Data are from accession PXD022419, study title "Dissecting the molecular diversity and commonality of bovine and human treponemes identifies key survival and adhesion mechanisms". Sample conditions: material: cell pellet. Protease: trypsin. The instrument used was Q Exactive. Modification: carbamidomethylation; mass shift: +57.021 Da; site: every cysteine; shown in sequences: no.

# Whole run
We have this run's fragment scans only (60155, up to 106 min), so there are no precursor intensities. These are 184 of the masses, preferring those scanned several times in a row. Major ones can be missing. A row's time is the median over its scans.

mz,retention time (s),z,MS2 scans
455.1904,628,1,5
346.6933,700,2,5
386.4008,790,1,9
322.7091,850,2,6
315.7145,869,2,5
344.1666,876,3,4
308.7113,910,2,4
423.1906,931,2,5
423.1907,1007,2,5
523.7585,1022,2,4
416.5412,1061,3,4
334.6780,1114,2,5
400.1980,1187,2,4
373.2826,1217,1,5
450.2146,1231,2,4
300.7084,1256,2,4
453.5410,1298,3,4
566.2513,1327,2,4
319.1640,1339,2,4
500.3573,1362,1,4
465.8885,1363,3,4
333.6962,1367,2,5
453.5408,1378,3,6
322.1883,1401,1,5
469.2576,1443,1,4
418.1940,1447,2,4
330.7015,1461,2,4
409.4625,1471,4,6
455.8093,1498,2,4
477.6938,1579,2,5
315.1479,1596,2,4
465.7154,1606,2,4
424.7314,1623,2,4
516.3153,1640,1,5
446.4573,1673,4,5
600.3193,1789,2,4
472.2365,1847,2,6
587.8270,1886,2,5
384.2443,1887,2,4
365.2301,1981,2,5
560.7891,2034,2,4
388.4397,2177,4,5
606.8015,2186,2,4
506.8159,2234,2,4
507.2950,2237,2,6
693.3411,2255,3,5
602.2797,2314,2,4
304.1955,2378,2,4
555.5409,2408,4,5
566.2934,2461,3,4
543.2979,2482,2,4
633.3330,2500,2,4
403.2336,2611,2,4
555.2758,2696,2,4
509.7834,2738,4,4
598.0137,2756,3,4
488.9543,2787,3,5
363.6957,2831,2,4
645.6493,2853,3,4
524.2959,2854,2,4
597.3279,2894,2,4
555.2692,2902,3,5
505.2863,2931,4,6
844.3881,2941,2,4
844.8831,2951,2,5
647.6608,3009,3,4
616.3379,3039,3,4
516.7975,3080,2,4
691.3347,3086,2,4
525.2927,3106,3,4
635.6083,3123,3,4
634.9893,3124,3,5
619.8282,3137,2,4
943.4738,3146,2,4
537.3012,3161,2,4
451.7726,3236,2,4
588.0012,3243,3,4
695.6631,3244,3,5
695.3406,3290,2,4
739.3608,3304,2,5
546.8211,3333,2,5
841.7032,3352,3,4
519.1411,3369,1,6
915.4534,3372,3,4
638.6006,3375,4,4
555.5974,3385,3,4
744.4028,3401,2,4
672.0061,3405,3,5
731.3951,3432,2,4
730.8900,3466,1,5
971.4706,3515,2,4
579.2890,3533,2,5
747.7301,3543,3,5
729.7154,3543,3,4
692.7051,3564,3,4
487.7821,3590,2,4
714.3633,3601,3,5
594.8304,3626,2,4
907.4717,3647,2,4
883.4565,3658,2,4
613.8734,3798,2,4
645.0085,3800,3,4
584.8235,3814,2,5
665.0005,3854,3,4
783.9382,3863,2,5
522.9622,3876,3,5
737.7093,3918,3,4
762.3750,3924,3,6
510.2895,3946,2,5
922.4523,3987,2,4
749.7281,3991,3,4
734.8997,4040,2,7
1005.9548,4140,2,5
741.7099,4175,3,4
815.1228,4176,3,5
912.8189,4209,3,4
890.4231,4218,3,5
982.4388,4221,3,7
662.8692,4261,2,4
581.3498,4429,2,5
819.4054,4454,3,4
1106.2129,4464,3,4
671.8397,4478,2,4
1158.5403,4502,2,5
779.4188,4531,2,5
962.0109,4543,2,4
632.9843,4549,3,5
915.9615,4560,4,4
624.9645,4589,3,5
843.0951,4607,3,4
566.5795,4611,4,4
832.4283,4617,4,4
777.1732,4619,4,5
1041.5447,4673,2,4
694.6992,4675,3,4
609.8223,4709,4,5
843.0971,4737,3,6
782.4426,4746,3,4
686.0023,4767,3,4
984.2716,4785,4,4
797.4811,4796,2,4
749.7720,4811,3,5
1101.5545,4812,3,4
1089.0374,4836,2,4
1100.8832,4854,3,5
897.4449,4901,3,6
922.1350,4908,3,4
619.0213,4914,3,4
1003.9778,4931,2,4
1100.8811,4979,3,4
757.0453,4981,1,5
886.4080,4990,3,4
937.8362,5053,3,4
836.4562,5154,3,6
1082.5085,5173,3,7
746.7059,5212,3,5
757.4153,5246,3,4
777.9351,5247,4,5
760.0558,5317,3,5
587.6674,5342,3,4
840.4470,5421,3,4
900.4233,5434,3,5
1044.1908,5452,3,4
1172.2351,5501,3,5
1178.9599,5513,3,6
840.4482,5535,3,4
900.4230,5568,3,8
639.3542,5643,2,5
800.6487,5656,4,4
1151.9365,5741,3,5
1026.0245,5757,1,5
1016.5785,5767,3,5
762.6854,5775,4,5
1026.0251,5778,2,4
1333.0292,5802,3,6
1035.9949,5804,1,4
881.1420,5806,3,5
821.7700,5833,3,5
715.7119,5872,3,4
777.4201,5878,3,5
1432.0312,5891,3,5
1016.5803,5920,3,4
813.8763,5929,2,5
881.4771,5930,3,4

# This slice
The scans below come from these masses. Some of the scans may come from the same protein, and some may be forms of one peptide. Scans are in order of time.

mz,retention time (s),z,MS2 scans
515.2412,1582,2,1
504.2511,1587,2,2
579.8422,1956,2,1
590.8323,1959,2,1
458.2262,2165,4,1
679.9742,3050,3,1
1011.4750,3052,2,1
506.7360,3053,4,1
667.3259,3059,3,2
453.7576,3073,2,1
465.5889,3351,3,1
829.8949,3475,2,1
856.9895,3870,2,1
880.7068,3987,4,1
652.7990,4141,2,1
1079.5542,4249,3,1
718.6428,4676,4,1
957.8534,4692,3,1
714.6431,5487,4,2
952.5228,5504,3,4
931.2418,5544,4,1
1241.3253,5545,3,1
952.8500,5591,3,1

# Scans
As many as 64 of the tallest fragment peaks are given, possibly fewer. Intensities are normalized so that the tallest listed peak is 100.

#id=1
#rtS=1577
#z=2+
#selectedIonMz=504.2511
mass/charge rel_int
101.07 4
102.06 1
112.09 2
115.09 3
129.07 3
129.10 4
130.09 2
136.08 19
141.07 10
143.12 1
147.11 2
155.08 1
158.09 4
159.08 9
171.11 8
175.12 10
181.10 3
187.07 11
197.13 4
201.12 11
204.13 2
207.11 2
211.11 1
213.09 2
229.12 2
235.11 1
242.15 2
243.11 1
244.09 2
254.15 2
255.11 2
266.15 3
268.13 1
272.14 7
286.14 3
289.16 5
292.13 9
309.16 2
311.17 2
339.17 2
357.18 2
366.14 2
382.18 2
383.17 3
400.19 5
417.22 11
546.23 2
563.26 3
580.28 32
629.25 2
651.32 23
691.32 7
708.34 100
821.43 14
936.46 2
Best candidate: ADLGAYQNR
Confidence: near certain
Other contenders: none found
Annotated peaks: y6 at 708.34, y4 at 580.28, y5 at 651.32, immonium Y at 136.08, y7 at 821.43, y3 at 417.22, internal-DL-CO at 201.12, b2 at 187.07, y1 at 175.12, internal-YQ at 292.13, a2 at 159.08, internal-LG at 171.11, y6-NH3 at 691.32, y2-NH3 at 272.14, y3-NH3 at 400.19, y2 at 289.16, y1-NH3 at 158.09, immonium Q at 101.07, internal-DLG at 286.14, y4-NH3 at 563.26, internal-GA at 129.07, internal-LGA at 242.15, b4-H2O at 339.17, immonium R-NH3 at 112.09, internal-DL at 229.12, b4 at 357.18, internal-AY-CO at 207.11, y8 at 936.46, internal-LG-CO at 143.12, internal-QN at 243.11, internal-AY at 235.11

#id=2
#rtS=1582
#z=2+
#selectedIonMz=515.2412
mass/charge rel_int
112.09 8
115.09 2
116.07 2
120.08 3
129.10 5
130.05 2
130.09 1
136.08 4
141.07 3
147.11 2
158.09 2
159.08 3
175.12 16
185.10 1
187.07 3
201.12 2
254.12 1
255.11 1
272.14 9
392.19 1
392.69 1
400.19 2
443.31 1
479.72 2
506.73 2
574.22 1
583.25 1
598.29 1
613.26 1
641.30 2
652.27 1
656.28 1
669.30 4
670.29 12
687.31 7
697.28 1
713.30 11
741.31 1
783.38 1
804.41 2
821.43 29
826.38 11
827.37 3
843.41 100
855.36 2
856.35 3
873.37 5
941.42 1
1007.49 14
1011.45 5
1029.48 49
Best candidate: ADLGAYQNR with a sodium ion in place of a proton (+21.982 Da); the site is not settled
Confidence: very likely
Other contenders: none found
Annotated peaks: p at 1029.48, y7 at 821.43, y1 at 175.12, y2-NH3 at 272.14, immonium R-NH3 at 112.09, immonium Y at 136.08, a8 at 827.37, p-NH3 2+ at 506.73, y1-NH3 at 158.09, y3-NH3 at 400.19, y7-NH3 at 804.41, y8 2+ at 479.72, b8 at 855.36, y8-NH3 at 941.42, b7 at 741.31, b6 at 613.26

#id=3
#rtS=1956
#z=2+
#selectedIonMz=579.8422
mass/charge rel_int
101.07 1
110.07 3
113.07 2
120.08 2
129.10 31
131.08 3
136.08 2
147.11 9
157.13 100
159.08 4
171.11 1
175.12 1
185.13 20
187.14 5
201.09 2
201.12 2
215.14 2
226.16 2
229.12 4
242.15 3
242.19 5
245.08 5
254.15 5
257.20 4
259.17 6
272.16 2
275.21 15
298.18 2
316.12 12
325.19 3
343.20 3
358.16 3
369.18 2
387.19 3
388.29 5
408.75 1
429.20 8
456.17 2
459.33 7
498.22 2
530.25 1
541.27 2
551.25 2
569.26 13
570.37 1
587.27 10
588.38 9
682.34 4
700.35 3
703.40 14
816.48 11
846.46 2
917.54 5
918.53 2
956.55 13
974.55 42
Best candidate: AIGTLDEAIKK
Confidence: long shot
Other contenders: AIGTLDEALKK, long shot; AIGTIDEAIKK, long shot; AIGTIDEALKK, long shot
Mass alone cannot separate the I and L versions.
Annotated peaks for the first candidate: a2 at 157.13, y9 at 974.55, y1-H2O at 129.10, b2 at 185.13, y2 at 275.21, y6 at 703.40, y9-H2O at 956.55, internal-DEA at 316.12, y7 at 816.48, y5 at 588.38, y1 at 147.11, internal-LDEA at 429.20, y4 at 459.33, y3 at 388.29, internal-IGT-H2O at 254.15, internal-TL-CO at 187.14, internal-IK at 242.19, internal-DE at 245.08, y8 at 917.54, b7-H2O at 682.34, internal-GT at 159.08, y2-H2O at 257.20, internal-LD at 229.12, internal-LDE at 358.16, b3 at 242.15, b4 at 343.20, internal-GTLD at 387.19, b7 at 700.35, internal-GT-CO at 131.08, b4-H2O at 325.19, internal-EA at 201.09, internal-LD-CO at 201.12, internal-IGT at 272.16, internal-TL at 215.14, y7 2+ at 408.75, internal-IG at 171.11, y5-H2O at 570.37

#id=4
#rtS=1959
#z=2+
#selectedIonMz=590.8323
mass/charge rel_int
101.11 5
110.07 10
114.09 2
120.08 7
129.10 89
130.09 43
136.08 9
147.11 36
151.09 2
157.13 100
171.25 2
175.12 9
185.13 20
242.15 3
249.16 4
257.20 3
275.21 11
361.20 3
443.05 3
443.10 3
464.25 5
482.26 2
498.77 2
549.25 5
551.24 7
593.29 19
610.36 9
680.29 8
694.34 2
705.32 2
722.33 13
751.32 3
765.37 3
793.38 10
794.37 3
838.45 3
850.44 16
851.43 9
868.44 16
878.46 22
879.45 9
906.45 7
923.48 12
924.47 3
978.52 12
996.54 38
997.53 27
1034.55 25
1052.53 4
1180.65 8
Best candidate: AIGTLDEAIKK plus a sodium ion in place of a proton (+21.982 Da), site not determined
Confidence: long shot
Other contenders: AIGTIDEAIKK, carrying a sodium ion in place of a proton (+21.982 Da) at an undetermined site, long shot; AIGTLDEALKK plus a sodium ion in place of a proton (+21.982 Da), site not determined, long shot
Mass alone cannot separate the I and L versions.
Annotated peaks for the first candidate: a2 at 157.13, y1-H2O at 129.10, y1-NH3 at 130.09, y9 at 996.54, y1 at 147.11, b10 at 1034.55, a9 at 878.46, b2 at 185.13, b6 at 593.29, b7 at 722.33, y9-H2O at 978.52, y2 at 275.21, b8 at 793.38, p at 1180.65, b9 at 906.45, immonium K at 101.11, a8 at 765.37, b3 at 242.15, y2-H2O at 257.20, y7 at 838.45, a7 at 694.34, y9 2+ at 498.77

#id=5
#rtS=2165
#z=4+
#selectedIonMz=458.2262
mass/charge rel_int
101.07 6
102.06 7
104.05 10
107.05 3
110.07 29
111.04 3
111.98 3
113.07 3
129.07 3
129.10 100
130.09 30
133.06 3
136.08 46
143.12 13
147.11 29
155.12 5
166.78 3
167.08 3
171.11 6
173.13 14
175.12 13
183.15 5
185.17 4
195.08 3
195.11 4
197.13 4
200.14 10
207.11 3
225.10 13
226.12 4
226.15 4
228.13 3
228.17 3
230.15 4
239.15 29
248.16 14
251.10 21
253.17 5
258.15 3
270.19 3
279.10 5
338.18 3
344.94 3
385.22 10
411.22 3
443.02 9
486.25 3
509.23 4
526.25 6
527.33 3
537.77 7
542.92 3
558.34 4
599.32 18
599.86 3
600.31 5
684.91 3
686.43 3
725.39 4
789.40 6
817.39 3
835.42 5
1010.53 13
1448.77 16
Best candidate: IRDVDM(+15.99)AKEMVDYTK
Confidence: near certain
Other contenders: none found
Annotated peaks: y1-H2O at 129.10, immonium Y at 136.08, y1-NH3 at 130.09, y1 at 147.11, b5 at 599.32, y2 at 248.16, b9-CH4SO at 1010.53, b3 at 385.22, immonium M at 104.05, immonium E at 102.06, b9 2+ at 537.77, a7 at 789.40, y4 at 526.25, b2-NH3 at 253.17, y2-H2O at 230.15, b7 at 817.39, b2 at 270.19, y3 at 411.22

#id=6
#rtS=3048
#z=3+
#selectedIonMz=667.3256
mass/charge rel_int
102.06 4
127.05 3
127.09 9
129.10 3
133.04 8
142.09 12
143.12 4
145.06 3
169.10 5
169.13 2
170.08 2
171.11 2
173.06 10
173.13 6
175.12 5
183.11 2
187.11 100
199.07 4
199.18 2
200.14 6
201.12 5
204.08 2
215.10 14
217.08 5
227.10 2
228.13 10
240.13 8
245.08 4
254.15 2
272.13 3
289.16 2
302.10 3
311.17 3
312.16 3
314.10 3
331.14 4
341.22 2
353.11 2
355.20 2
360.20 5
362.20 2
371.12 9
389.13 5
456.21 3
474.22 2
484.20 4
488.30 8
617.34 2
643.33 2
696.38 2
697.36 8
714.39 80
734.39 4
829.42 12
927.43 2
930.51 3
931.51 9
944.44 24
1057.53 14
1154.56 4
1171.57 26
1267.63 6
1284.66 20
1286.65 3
Best candidate: DVGDESILNIDDPEKANR
Confidence: near certain
Other contenders: none found
Annotated peaks: a2 at 187.11, y6 at 714.39, y8 at 944.44, y11 at 1284.66, y9 at 1057.53, b2 at 215.10, y7 at 829.42, internal-GD at 173.06, internal-LN at 228.13, y4 at 488.30, y6-NH3 at 697.36, internal-SI-CO at 173.13, y11-NH3 at 1267.63, internal-KA at 200.14, internal-ES at 217.08, y3 at 360.20, internal-GDES at 389.13, internal-SI at 201.12, y1 at 175.12, internal-DE at 245.08, internal-ES-H2O at 199.07, immonium E at 102.06, b3 at 272.13, internal-GDE at 302.10, internal-GD-CO at 145.06, internal-ILN at 341.22, y2 at 289.16, internal-SI-H2O at 183.11, y5 at 617.34, internal-PE at 227.10, y8-NH3 at 927.43, internal-PEK at 355.20, y6-H2O at 696.38
Looks chimeric with: GLCAPVGAMLAGSK (2+), giving b2 at 171.11, b3 at 331.14, y4 at 362.20, y8 at 734.39, y10 at 930.51

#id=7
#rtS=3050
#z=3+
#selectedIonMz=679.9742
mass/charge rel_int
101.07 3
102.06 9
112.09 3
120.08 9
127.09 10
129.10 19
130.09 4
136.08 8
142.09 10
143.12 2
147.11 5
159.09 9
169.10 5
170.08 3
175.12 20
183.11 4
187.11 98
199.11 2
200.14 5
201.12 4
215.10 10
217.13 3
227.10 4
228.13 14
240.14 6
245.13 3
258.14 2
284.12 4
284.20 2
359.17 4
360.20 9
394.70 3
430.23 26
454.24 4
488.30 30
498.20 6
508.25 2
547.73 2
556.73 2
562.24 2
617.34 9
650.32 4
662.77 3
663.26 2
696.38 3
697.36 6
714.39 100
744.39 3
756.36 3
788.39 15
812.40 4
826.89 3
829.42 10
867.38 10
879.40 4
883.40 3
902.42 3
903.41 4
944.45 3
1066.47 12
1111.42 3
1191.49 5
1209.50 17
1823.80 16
Best candidate: DVGDESILNIDDPEKANR with a calcium ion in place of two protons (+37.947 Da) (unlocalised)
Confidence: toss-up
Other contenders: none found
Annotated peaks: y6 at 714.39, a2 at 187.11, y4 at 488.30, y1 at 175.12, b11 at 1209.50, y16 at 1823.80, internal-LN at 228.13, y7 at 829.42, b2 at 215.10, y5 at 617.34, y3 at 360.20, immonium E at 102.06, y6-NH3 at 697.36, internal-KA at 200.14, b11-H2O at 1191.49, internal-SI at 201.12, y7-NH3 at 812.40, internal-SI-H2O at 183.11, internal-PE at 227.10, y16-H2O 2+ at 903.41, y6-H2O at 696.38, immonium R-NH3 at 112.09, internal-PE-CO at 199.11

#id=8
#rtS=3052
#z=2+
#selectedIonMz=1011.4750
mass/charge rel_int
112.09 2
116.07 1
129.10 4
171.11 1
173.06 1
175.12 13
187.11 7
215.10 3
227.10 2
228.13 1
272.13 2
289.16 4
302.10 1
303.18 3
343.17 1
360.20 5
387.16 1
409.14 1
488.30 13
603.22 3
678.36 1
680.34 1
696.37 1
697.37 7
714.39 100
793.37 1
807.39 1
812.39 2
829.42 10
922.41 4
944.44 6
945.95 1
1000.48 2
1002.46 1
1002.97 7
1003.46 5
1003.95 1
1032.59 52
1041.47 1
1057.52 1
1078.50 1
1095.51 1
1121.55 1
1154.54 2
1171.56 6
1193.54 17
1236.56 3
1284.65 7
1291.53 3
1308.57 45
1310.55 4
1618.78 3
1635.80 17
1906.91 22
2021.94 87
Relative to scan 6, the neutral mass is about 21.98 Da heavier. Shared peaks include that scan's y2, y3, y4, y6, y7, y8, y9 and y11.
Best candidate: DVGDESILNIDDPEKANR with a sodium ion in place of a proton (+21.982 Da) (unlocalised)
Confidence: very likely
Other contenders: none found
Annotated peaks: y6 at 714.39, p at 2021.94, b12 at 1308.57, y17 at 1906.91, b11 at 1193.54, y14 at 1635.80, y1 at 175.12, y4 at 488.30, y7 at 829.42, p-NH3 2+ at 1002.97, a2 at 187.11, y6-NH3 at 697.37, y11 at 1284.65, y10 at 1171.56, y8 at 944.44, y3 at 360.20, y2 at 289.16, b2 at 215.10, y14-NH3 at 1618.78, b12-NH3 at 1291.53, immonium R-NH3 at 112.09, y10-NH3 at 1154.54, y2-NH3 at 272.13, y7-NH3 at 812.39, internal-PE at 227.10, b4 at 387.16, y9 at 1057.52, internal-GD at 173.06, p-H2O 2+ at 1002.46, internal-LN at 228.13, y3-NH3 at 343.17, y6-H2O at 696.37, b10 at 1078.50

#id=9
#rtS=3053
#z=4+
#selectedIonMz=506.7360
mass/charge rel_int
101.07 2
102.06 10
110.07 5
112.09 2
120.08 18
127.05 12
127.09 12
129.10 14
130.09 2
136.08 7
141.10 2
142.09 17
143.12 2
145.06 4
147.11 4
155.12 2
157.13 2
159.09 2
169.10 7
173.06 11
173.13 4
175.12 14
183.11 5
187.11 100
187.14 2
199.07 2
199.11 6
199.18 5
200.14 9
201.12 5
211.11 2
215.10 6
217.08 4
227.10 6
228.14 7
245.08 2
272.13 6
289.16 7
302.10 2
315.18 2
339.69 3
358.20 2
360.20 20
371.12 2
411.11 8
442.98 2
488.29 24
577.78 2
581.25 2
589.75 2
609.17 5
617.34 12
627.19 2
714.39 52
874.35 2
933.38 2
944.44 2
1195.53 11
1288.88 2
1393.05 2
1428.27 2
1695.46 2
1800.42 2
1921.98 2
Relative to scan 6, the neutral mass is about 23.96 Da heavier. Shared peaks include scan 6's b2, y1, y2, y3, y4, y5, y6 and y8.
Best candidate: DVGDESILNIDDPEKANR and an aluminium ion in place of three protons (+23.958 Da), position not fixed by the fragments
Confidence: very likely
Other contenders: none found
Annotated peaks: a2 at 187.11, y6 at 714.39, y4 at 488.29, y3 at 360.20, y1 at 175.12, y5 at 617.34, b11 at 1195.53, immonium E at 102.06, internal-KA at 200.14, b4 at 411.11, y2 at 289.16, internal-LN at 228.14, internal-PE-CO at 199.11, y2-NH3 at 272.13, internal-PE at 227.10, b2 at 215.10, internal-SI-H2O at 183.11, internal-SI at 201.12, b6-H2O at 609.17, internal-SI-CO at 173.13, internal-ES at 217.08, internal-ES-H2O at 199.07, y8 at 944.44, immonium R-NH3 at 112.09, b6 at 627.19, y10-NH3 2+ at 577.78

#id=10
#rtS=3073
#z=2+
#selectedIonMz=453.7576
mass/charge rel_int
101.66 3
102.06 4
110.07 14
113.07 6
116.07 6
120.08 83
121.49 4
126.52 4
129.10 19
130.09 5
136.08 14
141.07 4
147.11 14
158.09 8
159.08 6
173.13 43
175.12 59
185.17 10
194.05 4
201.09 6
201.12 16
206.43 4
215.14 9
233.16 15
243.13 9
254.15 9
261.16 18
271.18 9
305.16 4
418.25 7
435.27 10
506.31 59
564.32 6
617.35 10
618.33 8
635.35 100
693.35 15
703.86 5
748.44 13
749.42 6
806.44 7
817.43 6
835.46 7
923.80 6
Best candidate: ASIEAFLR
Confidence: near certain
Other contenders: none found
Annotated peaks: y5 at 635.35, immonium F at 120.08, y4 at 506.31, y1 at 175.12, internal-SI-CO at 173.13, internal-SI at 201.12, y6 at 748.44, y3 at 435.27, y5-H2O at 617.35, y2-NH3 at 271.18, internal-IE at 243.13, b3-H2O at 254.15, internal-IE-CO at 215.14, y1-NH3 at 158.09, y5-NH3 at 618.33, y3-NH3 at 418.25, y7 at 835.46, internal-EA at 201.09, b2 at 159.08, immonium E at 102.06, b2-H2O at 141.07

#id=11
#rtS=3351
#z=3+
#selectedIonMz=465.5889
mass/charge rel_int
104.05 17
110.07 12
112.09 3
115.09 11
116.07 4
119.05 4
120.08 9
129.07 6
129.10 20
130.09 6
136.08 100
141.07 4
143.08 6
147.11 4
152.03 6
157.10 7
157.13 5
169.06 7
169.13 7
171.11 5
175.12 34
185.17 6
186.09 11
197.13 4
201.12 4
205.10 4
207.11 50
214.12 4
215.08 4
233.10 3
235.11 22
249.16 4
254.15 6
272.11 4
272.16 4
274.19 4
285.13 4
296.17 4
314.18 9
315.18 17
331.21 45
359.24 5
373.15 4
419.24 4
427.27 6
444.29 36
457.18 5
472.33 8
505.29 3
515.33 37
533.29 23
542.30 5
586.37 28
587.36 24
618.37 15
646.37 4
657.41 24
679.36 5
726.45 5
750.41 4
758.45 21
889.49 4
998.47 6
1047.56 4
Best candidate: AYIGTMTAAALGVR
Confidence: near certain
Other contenders: none found
Annotated peaks: immonium Y at 136.08, a2 at 207.11, y3 at 331.21, y5 at 515.33, y4 at 444.29, y1 at 175.12, y6 at 586.37, y7 at 657.41, b2 at 235.11, y8 at 758.45, internal-GV-CO at 129.10, immonium M at 104.05, internal-AA-CO at 115.09, y3-NH3 at 314.18, internal-GV at 157.10, internal-AA at 143.08, internal-IGT-H2O at 254.15, y4-NH3 at 427.27, internal-IG at 171.11, internal-TM-H2O at 215.08, y2 at 274.19, internal-TM-CO at 205.10, internal-AAA at 214.12, y9 at 889.49, internal-IGT at 272.16, y11 at 1047.56, internal-TM at 233.10, immonium R-NH3 at 112.09
Looks chimeric with: RVYNIYDIIAR (3+), giving y3 at 359.24, b3 at 419.24, y4 at 472.33, b4 at 533.29, b5 at 646.37

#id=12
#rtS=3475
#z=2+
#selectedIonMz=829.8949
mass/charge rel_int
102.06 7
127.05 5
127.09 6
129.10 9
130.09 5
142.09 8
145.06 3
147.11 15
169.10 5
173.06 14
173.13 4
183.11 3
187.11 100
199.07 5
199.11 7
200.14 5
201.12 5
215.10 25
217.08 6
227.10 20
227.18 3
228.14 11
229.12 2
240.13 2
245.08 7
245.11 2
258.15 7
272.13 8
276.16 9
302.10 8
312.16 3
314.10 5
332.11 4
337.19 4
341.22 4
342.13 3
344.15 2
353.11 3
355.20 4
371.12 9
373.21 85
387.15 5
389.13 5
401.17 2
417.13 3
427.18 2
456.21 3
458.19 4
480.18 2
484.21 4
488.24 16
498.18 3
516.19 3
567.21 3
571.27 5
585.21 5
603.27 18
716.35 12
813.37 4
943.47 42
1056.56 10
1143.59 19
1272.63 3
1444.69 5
Relative to scan 6, this peptide measures about 341.18 Da lighter. Recurring here: that scan's b2 and b3. Moved by the same mass: scan 6's y4 to 147.11 (y1 here), y5 to 276.16 (y2 here), y6 to 373.21 (y3 here), y7 to 488.24 (y4 here), y8 to 603.27 (y5 here).
Best candidate: DVGDESILNIDDPEK
Confidence: near certain
Other contenders: none found
Annotated peaks: a2 at 187.11, y3 at 373.21, y8 at 943.47, b2 at 215.10, internal-PE at 227.10, y10 at 1143.59, y5 at 603.27, y4 at 488.24, y1 at 147.11, internal-GD at 173.06, y6 at 716.35, internal-LN at 228.14, y9 at 1056.56, y2 at 276.16, y1-H2O at 129.10, b3 at 272.13, internal-GDE at 302.10, immonium E at 102.06, y2-H2O at 258.15, internal-PE-CO at 199.11, internal-DE at 245.08, internal-ES at 217.08, b4 at 387.15, internal-SI at 201.12, internal-LN-CO at 200.14, internal-DES-H2O at 314.10, y1-NH3 at 130.09, y13 at 1444.69, internal-GDES at 389.13, internal-ES-H2O at 199.07, b6-H2O at 585.21, y3-H2O at 355.20, internal-NIDD at 458.19, internal-DES at 332.11, internal-SI-CO at 173.13, y7-NH3 at 813.37, internal-ILN at 341.22, internal-GD-CO at 145.06, b5 at 516.19, b5-H2O at 498.18, internal-SI-H2O at 183.11, internal-DPE at 342.13, internal-IL at 227.18, y11 at 1272.63, internal-ID at 229.12, internal-IDD at 344.15, internal-VGDE at 401.17

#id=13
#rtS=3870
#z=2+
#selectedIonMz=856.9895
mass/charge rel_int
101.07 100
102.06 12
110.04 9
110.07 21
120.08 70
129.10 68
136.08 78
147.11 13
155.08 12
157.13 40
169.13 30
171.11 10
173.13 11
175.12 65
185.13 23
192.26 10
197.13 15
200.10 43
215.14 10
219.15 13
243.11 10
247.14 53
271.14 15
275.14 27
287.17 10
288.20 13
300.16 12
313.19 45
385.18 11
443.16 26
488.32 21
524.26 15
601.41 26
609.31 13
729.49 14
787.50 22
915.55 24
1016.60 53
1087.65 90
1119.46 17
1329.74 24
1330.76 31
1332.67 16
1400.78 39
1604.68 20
Best candidate: LAQANQATQSVLSLLR
Confidence: near certain
Other contenders: none found
Annotated peaks: immonium Q at 101.07, y10 at 1087.65, y1 at 175.12, y9 at 1016.60, b3 at 313.19, a2 at 157.13, y13 at 1400.78, y5 at 601.41, y12 at 1329.74, y8 at 915.55, b2 at 185.13, y7 at 787.50, y4 at 488.32, internal-AQA at 271.14, y2 at 288.20, b6-NH3 at 609.31, internal-AQAN at 385.18

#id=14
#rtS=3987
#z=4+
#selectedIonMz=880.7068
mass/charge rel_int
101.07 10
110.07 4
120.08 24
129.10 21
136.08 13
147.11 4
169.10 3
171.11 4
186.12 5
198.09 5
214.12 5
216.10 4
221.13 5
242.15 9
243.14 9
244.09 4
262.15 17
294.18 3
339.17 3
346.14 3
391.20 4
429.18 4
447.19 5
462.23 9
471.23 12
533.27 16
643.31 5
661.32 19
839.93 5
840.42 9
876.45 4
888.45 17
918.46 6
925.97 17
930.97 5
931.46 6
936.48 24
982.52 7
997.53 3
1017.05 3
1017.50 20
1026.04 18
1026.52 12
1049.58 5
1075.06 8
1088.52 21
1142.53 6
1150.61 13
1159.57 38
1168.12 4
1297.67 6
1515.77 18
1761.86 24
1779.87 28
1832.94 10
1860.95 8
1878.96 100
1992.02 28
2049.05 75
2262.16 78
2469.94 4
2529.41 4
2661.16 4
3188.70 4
Best candidate: QRADLGAYQNRLEYTVIGVNVAAENLQAAESR
Confidence: near certain
Other contenders: none found
Annotated peaks: b16 at 1878.96, b20 at 2262.16, b18 at 2049.05, y11 at 1159.57, b15 at 1779.87, b17 at 1992.02, b15-H2O at 1761.86, y10 at 1088.52, y9 at 1017.50, y6 at 661.32, b13 at 1515.77, y8 at 888.45, y2 at 262.15, y5 at 533.27, immonium Y at 136.08, b4 at 471.23, a1 at 101.07, internal-LE at 243.14, y4 at 462.23, internal-LQ at 242.15, b16-H2O at 1860.95, b16-NH3 2+ at 931.46, y11-NH3 at 1142.53, y6-H2O at 643.31, internal-VN-CO at 186.12, internal-VN at 214.12, b16-H2O 2+ at 930.97, b14 2+ at 839.93, internal-EN at 244.09, p-NH3 4+ at 876.45, internal-LG at 171.11, internal-EN-CO at 216.10, y3 at 391.20

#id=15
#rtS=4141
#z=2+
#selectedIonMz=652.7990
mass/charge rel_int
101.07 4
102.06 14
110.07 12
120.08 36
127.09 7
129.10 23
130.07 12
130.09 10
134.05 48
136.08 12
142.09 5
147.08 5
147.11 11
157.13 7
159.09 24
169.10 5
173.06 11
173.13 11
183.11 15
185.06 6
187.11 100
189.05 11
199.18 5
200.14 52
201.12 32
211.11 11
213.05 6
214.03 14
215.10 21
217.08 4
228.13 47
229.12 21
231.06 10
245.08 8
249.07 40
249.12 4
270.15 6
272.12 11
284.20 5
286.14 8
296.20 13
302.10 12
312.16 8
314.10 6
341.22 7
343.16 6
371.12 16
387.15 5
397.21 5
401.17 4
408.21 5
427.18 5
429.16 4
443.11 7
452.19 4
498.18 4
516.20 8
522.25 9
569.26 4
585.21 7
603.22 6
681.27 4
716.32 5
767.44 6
Against scan 12, this peptide measures about 354.19 Da lighter. Recurring here: that scan's b2, b3, b4 and b5. Shifted by that mass: that scan's y4 to 134.05 (y1 here), y5 to 249.07 (y2 here).
Best candidate: DVGDESILNIDD
Confidence: near certain
Other contenders: none found
Annotated peaks: a2 at 187.11, y1 at 134.05, y2 at 249.07, b2 at 215.10, immonium E at 102.06, internal-GDE at 302.10, b3 at 272.12, y2-H2O at 231.06, b5 at 516.20, b6-H2O at 585.21, internal-ILN at 341.22, b6 at 603.22, internal-NID at 343.16, b7 at 716.32, b4 at 387.15, b5-H2O at 498.18, internal-VGDE at 401.17

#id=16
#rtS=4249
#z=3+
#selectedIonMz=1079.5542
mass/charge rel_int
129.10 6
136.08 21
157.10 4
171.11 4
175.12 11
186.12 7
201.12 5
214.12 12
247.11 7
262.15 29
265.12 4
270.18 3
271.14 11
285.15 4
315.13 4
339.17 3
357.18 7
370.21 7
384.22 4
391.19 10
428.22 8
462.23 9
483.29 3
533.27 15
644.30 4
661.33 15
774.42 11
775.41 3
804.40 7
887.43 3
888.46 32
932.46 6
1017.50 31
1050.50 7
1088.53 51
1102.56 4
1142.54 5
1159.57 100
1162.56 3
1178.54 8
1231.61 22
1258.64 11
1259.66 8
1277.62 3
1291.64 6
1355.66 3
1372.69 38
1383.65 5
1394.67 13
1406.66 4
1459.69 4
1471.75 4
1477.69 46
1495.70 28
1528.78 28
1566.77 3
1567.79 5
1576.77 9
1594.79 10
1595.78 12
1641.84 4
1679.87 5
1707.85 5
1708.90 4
Best candidate: ADLGAYQNRLEYTVIGVNVAAENLQAAESR picked at isotope +1
Confidence: very likely
Other contenders: none found
Annotated peaks: y11 at 1159.57, y10 at 1088.53, y13 at 1372.69, y8 at 888.46, y9 at 1017.50, y2 at 262.15, y15 at 1528.78, b13 at 1495.70, b11 at 1231.61, immonium Y at 136.08, y6 at 661.33, y5 at 533.27, b12 at 1394.67, internal-VN at 214.12, internal-GVN at 271.14, y1 at 175.12, y7 at 774.42, y12 at 1258.64, b14 at 1594.79, y3 at 391.19, b14-H2O at 1576.77, y4 at 462.23, b5 at 428.22, internal-GVNV at 370.21, internal-VN-CO at 186.12, internal-YT-H2O at 247.11, b4 at 357.18, internal-GV-CO at 129.10, internal-TV at 201.12, y11-NH3 at 1142.54, internal-IGVN at 384.22, internal-GV at 157.10, internal-AEN at 315.13, internal-LG at 171.11, internal-YT at 265.12, b10 at 1102.56, y14 at 1471.75, y6-NH3 at 644.30, internal-NVA at 285.15, b4-H2O at 339.17, internal-VIG at 270.18, y13-NH3 at 1355.66

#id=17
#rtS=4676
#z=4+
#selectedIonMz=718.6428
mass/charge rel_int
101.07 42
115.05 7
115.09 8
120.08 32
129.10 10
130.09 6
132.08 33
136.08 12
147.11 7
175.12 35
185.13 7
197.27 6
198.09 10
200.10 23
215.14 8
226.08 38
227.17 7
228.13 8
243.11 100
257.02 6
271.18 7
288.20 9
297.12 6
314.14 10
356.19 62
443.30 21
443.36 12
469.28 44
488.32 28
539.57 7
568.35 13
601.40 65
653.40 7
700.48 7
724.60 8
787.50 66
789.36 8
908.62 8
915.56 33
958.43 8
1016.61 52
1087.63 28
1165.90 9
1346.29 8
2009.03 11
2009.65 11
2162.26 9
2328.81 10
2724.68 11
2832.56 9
Relative to scan 13, the neutral mass is about 1158.58 Da heavier. Shared peaks include that scan's y1, y2, y4, y5, y7, y8, y9 and y10.
Best candidate: NQILVQSGTAM(+15.99)LAQANQATQSVLSLLR
Confidence: near certain
Other contenders: none found
Annotated peaks: b2 at 243.11, y7 at 787.50, y5 at 601.40, b3 at 356.19, y9 at 1016.61, b4 at 469.28, immonium Q at 101.07, b2-NH3 at 226.08, y1 at 175.12, y8 at 915.56, y10 at 1087.63, y4 at 488.32, internal-AQ at 200.10, b5 at 568.35, internal-QAN at 314.14, y2 at 288.20, internal-VQ at 228.13, internal-LA at 185.13, y6 at 700.48, y2-NH3 at 271.18, internal-IL at 227.17

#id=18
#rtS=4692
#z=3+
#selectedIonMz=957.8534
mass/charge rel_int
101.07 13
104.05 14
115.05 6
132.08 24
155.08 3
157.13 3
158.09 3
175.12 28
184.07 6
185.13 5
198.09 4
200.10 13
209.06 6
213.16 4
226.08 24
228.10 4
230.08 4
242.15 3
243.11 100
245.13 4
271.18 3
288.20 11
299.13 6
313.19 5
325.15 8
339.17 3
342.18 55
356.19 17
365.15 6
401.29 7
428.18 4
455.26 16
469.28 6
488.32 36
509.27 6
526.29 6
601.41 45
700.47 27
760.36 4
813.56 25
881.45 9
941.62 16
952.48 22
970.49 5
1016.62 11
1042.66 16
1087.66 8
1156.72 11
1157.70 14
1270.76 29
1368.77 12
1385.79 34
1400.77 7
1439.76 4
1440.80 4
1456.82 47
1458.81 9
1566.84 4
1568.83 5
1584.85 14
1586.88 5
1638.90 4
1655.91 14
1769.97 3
Same neutral mass as scan 17, at another charge and at about the same time. Recurring here: that scan's b3, b4, y1, y2, y4, y5, y6 and y9.
Best candidate: NQILVQSGTAM(+15.99)LAQANQATQSVLSLLR
Confidence: very likely
Other contenders: none found
Annotated peaks: b2 at 243.11, y5 at 601.41, y4 at 488.32, y1 at 175.12, y6 at 700.47, b2-NH3 at 226.08, b3 at 356.19, immonium M at 104.05, immonium Q at 101.07, internal-AQ at 200.10, y9 at 1016.62, y2 at 288.20, y10 at 1087.66, y3 at 401.29, b4 at 469.28, internal-LAQ at 313.19, internal-LA at 185.13, internal-LV at 213.16, internal-QI at 242.15, y2-NH3 at 271.18, y1-NH3 at 158.09, b3-NH3 at 339.17, internal-LA-CO at 157.13

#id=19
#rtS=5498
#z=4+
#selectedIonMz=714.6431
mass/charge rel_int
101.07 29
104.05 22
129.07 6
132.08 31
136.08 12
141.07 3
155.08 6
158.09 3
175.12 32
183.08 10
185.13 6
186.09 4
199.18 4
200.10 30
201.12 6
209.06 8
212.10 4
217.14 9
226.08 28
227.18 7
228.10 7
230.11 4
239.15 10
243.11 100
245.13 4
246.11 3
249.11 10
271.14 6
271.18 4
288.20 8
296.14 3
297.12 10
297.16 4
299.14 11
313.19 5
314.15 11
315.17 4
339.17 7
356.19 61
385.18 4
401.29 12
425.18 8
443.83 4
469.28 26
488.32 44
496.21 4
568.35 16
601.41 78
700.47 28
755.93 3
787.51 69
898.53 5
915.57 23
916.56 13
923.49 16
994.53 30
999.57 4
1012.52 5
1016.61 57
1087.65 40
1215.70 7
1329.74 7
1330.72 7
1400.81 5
Against scan 18, the neutral mass is about 16.00 Da lighter. The peaks in common include scan 18's y1, y2, y3, y4, y5, y6, y9 and y10.
Best candidate: NQILVQSGTAMLAQANQATQSVLSLLR
Confidence: near certain
Other contenders: none found
Annotated peaks: b2 at 243.11, y5 at 601.41, y7 at 787.51, b3 at 356.19, y9 at 1016.61, y4 at 488.32, y10 at 1087.65, y1 at 175.12, b10-H2O at 994.53, internal-AQ at 200.10, y6 at 700.47, b2-NH3 at 226.08, b4 at 469.28, y8 at 915.57, immonium M at 104.05, b5 at 568.35, b9-H2O at 923.49, y3 at 401.29, internal-QAN at 314.15, internal-ML-CO at 217.14, y2 at 288.20, internal-SGT-H2O at 228.10, b3-NH3 at 339.17, internal-IL at 227.18, y12 at 1329.74, y11 at 1215.70, internal-AQA at 271.14, internal-LA at 185.13, internal-LS at 201.12, y8-NH3 at 898.53, internal-LAQ at 313.19, internal-VQS-H2O at 297.16, internal-AQAN at 385.18, internal-TQ-H2O at 212.10, internal-TQ at 230.11, internal-ML at 245.13, internal-VQS at 315.17, internal-AN at 186.09, y2-NH3 at 271.18, internal-IL-CO at 199.18, y14-H2O 2+ at 755.93, y1-NH3 at 158.09, internal-SGT at 246.11

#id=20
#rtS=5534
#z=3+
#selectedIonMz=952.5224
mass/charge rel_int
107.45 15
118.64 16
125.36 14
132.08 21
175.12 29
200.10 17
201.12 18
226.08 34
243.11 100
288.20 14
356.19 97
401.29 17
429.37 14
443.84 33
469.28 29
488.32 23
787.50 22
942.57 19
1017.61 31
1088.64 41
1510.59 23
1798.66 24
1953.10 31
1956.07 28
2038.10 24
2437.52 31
The same neutral mass as scan 19, at another charge. Recurring here: scan 19's b2, b3, b4, y1, y2, y3, y4 and y7.
Best candidate: NQILVQSGTAMLAQANQATQSVLSLLR
Confidence: very likely
Other contenders: none found
Annotated peaks: b2 at 243.11, b3 at 356.19, b2-NH3 at 226.08, b4 at 469.28, y1 at 175.12, y4 at 488.32, y7 at 787.50, internal-LS at 201.12, y3 at 401.29, y2 at 288.20

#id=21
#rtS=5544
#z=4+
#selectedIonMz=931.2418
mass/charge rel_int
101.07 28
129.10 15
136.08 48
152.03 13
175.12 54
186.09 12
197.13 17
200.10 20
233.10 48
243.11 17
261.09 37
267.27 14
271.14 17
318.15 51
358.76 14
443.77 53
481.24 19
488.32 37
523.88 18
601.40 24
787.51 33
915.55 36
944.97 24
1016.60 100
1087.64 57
Relative to scan 20, the neutral mass is about 866.39 Da heavier. Recurring here: that scan's y1, y4 and y7.
Best candidate: EMVDYTKNQILVQSGTAMLAQANQATQSVLSLLR
Confidence: toss-up
Other contenders: none found
Annotated peaks: y9 at 1016.60, y10 at 1087.64, y1 at 175.12, a2 at 233.10, immonium Y at 136.08, b2 at 261.09, y4 at 488.32, y8 at 915.55, y7 at 787.51, immonium Q at 101.07, y5 at 601.40, internal-AQ at 200.10, internal-AN at 186.09

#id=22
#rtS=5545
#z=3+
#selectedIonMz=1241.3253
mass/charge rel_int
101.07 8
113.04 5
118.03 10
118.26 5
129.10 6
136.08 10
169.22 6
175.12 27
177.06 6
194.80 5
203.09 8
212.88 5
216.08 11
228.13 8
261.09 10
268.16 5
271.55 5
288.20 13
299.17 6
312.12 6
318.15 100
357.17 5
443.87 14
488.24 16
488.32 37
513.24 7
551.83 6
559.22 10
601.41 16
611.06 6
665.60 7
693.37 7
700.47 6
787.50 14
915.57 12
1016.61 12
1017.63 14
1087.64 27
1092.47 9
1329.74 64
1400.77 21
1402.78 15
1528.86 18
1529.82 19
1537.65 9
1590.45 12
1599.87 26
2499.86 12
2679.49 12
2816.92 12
Compared with scan 20, the neutral mass is about 866.41 Da heavier. Shared peaks include that scan's y1, y2, y4 and y7.
Best candidate: EMVDYTKNQILVQSGTAMLAQANQATQSVLSLLR
Confidence: very likely
Other contenders: none found
Annotated peaks: y12 at 1329.74, y4 at 488.32, y1 at 175.12, y10 at 1087.64, y15 at 1599.87, y13 at 1400.77, y14 at 1528.86, y5 at 601.41, y7 at 787.50, y2 at 288.20, y9 at 1016.61, y8 at 915.57, b2 at 261.09, immonium Y at 136.08, b9-NH3 at 1092.47, internal-VQ at 228.13, internal-AM at 203.09, immonium Q at 101.07, y6 at 700.47

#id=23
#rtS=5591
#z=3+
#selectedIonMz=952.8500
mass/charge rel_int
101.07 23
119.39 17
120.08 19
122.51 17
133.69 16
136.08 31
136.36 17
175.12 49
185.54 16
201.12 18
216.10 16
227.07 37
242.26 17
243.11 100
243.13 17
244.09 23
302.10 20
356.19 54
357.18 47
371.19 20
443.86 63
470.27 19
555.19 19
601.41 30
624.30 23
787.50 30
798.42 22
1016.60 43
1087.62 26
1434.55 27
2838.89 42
Relative to scan 20, the neutral mass is about 0.98 Da heavier. Shared peaks include that scan's y1 and y7. Moved by the same mass: that scan's b2 to 244.09, b3 to 357.18, b4 to 470.27.
Best candidate: N(+0.98)QILVQSGTAMLAQANQATQSVLSLLR
Confidence: likely
Other contenders: NQ(+0.98)ILVQSGTAMLAQANQATQSVLSLLR, long shot
The site of the modification is ambiguous.
Annotated peaks for the first candidate: y1 at 175.12, b3 at 357.18, y9 at 1016.60, b2-NH3 at 227.07, y5 at 601.41, y7 at 787.50, immonium Q at 101.07, b2 at 244.09, b4 at 470.27, a2 at 216.10

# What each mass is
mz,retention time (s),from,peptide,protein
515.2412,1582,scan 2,ADLGAYQNR with a sodium ion in place of a proton (+21.982 Da) (unlocalised),Flagellar filament 33 kDa core protein (P21989)
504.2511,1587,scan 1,ADLGAYQNR,Flagellar filament 33 kDa core protein (P21989)
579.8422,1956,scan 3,AIGTLDEAIKK (I or L uncertain),Flagellar filament 33 kDa core protein (P21989)
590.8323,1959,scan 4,AIGTLDEAIKK with a sodium ion in place of a proton (+21.982 Da) (unlocalised) (I or L uncertain),Flagellar filament 33 kDa core protein (P21989)
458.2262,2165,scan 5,IRDVDM(+15.99)AKEMVDYTK,Flagellar filament 33 kDa core protein (P21989)
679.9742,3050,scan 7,"DVGDESILNIDDPEKANR, carrying a calcium ion in place of two protons (+37.947 Da) at an undetermined site (only a guess)","Flagellar filament 33 kDa core protein (P21989), if the peptide is right"
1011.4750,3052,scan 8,DVGDESILNIDDPEKANR with a sodium ion in place of a proton (+21.982 Da); the site is not settled,Flagellar filament 33 kDa core protein (P21989)
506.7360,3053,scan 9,DVGDESILNIDDPEKANR with an aluminium ion in place of three protons (+23.958 Da) (unlocalised),Flagellar filament 33 kDa core protein (P21989)
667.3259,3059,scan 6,DVGDESILNIDDPEKANR,Flagellar filament 33 kDa core protein (P21989)
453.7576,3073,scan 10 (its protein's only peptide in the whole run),ASIEAFLR,tilS (rests on one peptide)
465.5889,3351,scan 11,AYIGTMTAAALGVR,Flagellar filament 33 kDa core protein (P21989)
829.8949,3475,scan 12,DVGDESILNIDDPEK,Flagellar filament 33 kDa core protein (P21989)
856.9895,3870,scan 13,LAQANQATQSVLSLLR,Flagellar filament 33 kDa core protein (P21989)
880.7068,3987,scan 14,QRADLGAYQNRLEYTVIGVNVAAENLQAAESR,Flagellar filament 33 kDa core protein (P21989)
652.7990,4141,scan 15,DVGDESILNIDD,Flagellar filament 33 kDa core protein (P21989)
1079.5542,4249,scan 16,ADLGAYQNRLEYTVIGVNVAAENLQAAESR picked at isotope +1,Flagellar filament 33 kDa core protein (P21989)
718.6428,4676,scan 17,NQILVQSGTAM(+15.99)LAQANQATQSVLSLLR,Flagellar filament 33 kDa core protein (P21989)
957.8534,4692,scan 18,NQILVQSGTAM(+15.99)LAQANQATQSVLSLLR,Flagellar filament 33 kDa core protein (P21989)
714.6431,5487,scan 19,NQILVQSGTAMLAQANQATQSVLSLLR,Flagellar filament 33 kDa core protein (P21989)
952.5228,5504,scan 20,NQILVQSGTAMLAQANQATQSVLSLLR,Flagellar filament 33 kDa core protein (P21989)
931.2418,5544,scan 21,EMVDYTKNQILVQSGTAMLAQANQATQSVLSLLR (uncertain),"Flagellar filament 33 kDa core protein (P21989), if the peptide is right"
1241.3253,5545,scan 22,EMVDYTKNQILVQSGTAMLAQANQATQSVLSLLR,Flagellar filament 33 kDa core protein (P21989)
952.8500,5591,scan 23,N(+0.98)QILVQSGTAMLAQANQATQSVLSLLR (uncertain),"Flagellar filament 33 kDa core protein (P21989), if the peptide is right"

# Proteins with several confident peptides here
- Scans 1, 2, 3, 4, 5, 6, 8, 9, 11, 12, 13, 14, 15, 16, 17, 18, 19, 20 and 22: 12 peptides of Flagellar filament 33 kDa core protein (P21989, Treponema phagedenis). These scans cover residues 167-209 and 213-286 of its 286 residues. Scans 7, 21 and 23 may belong here too.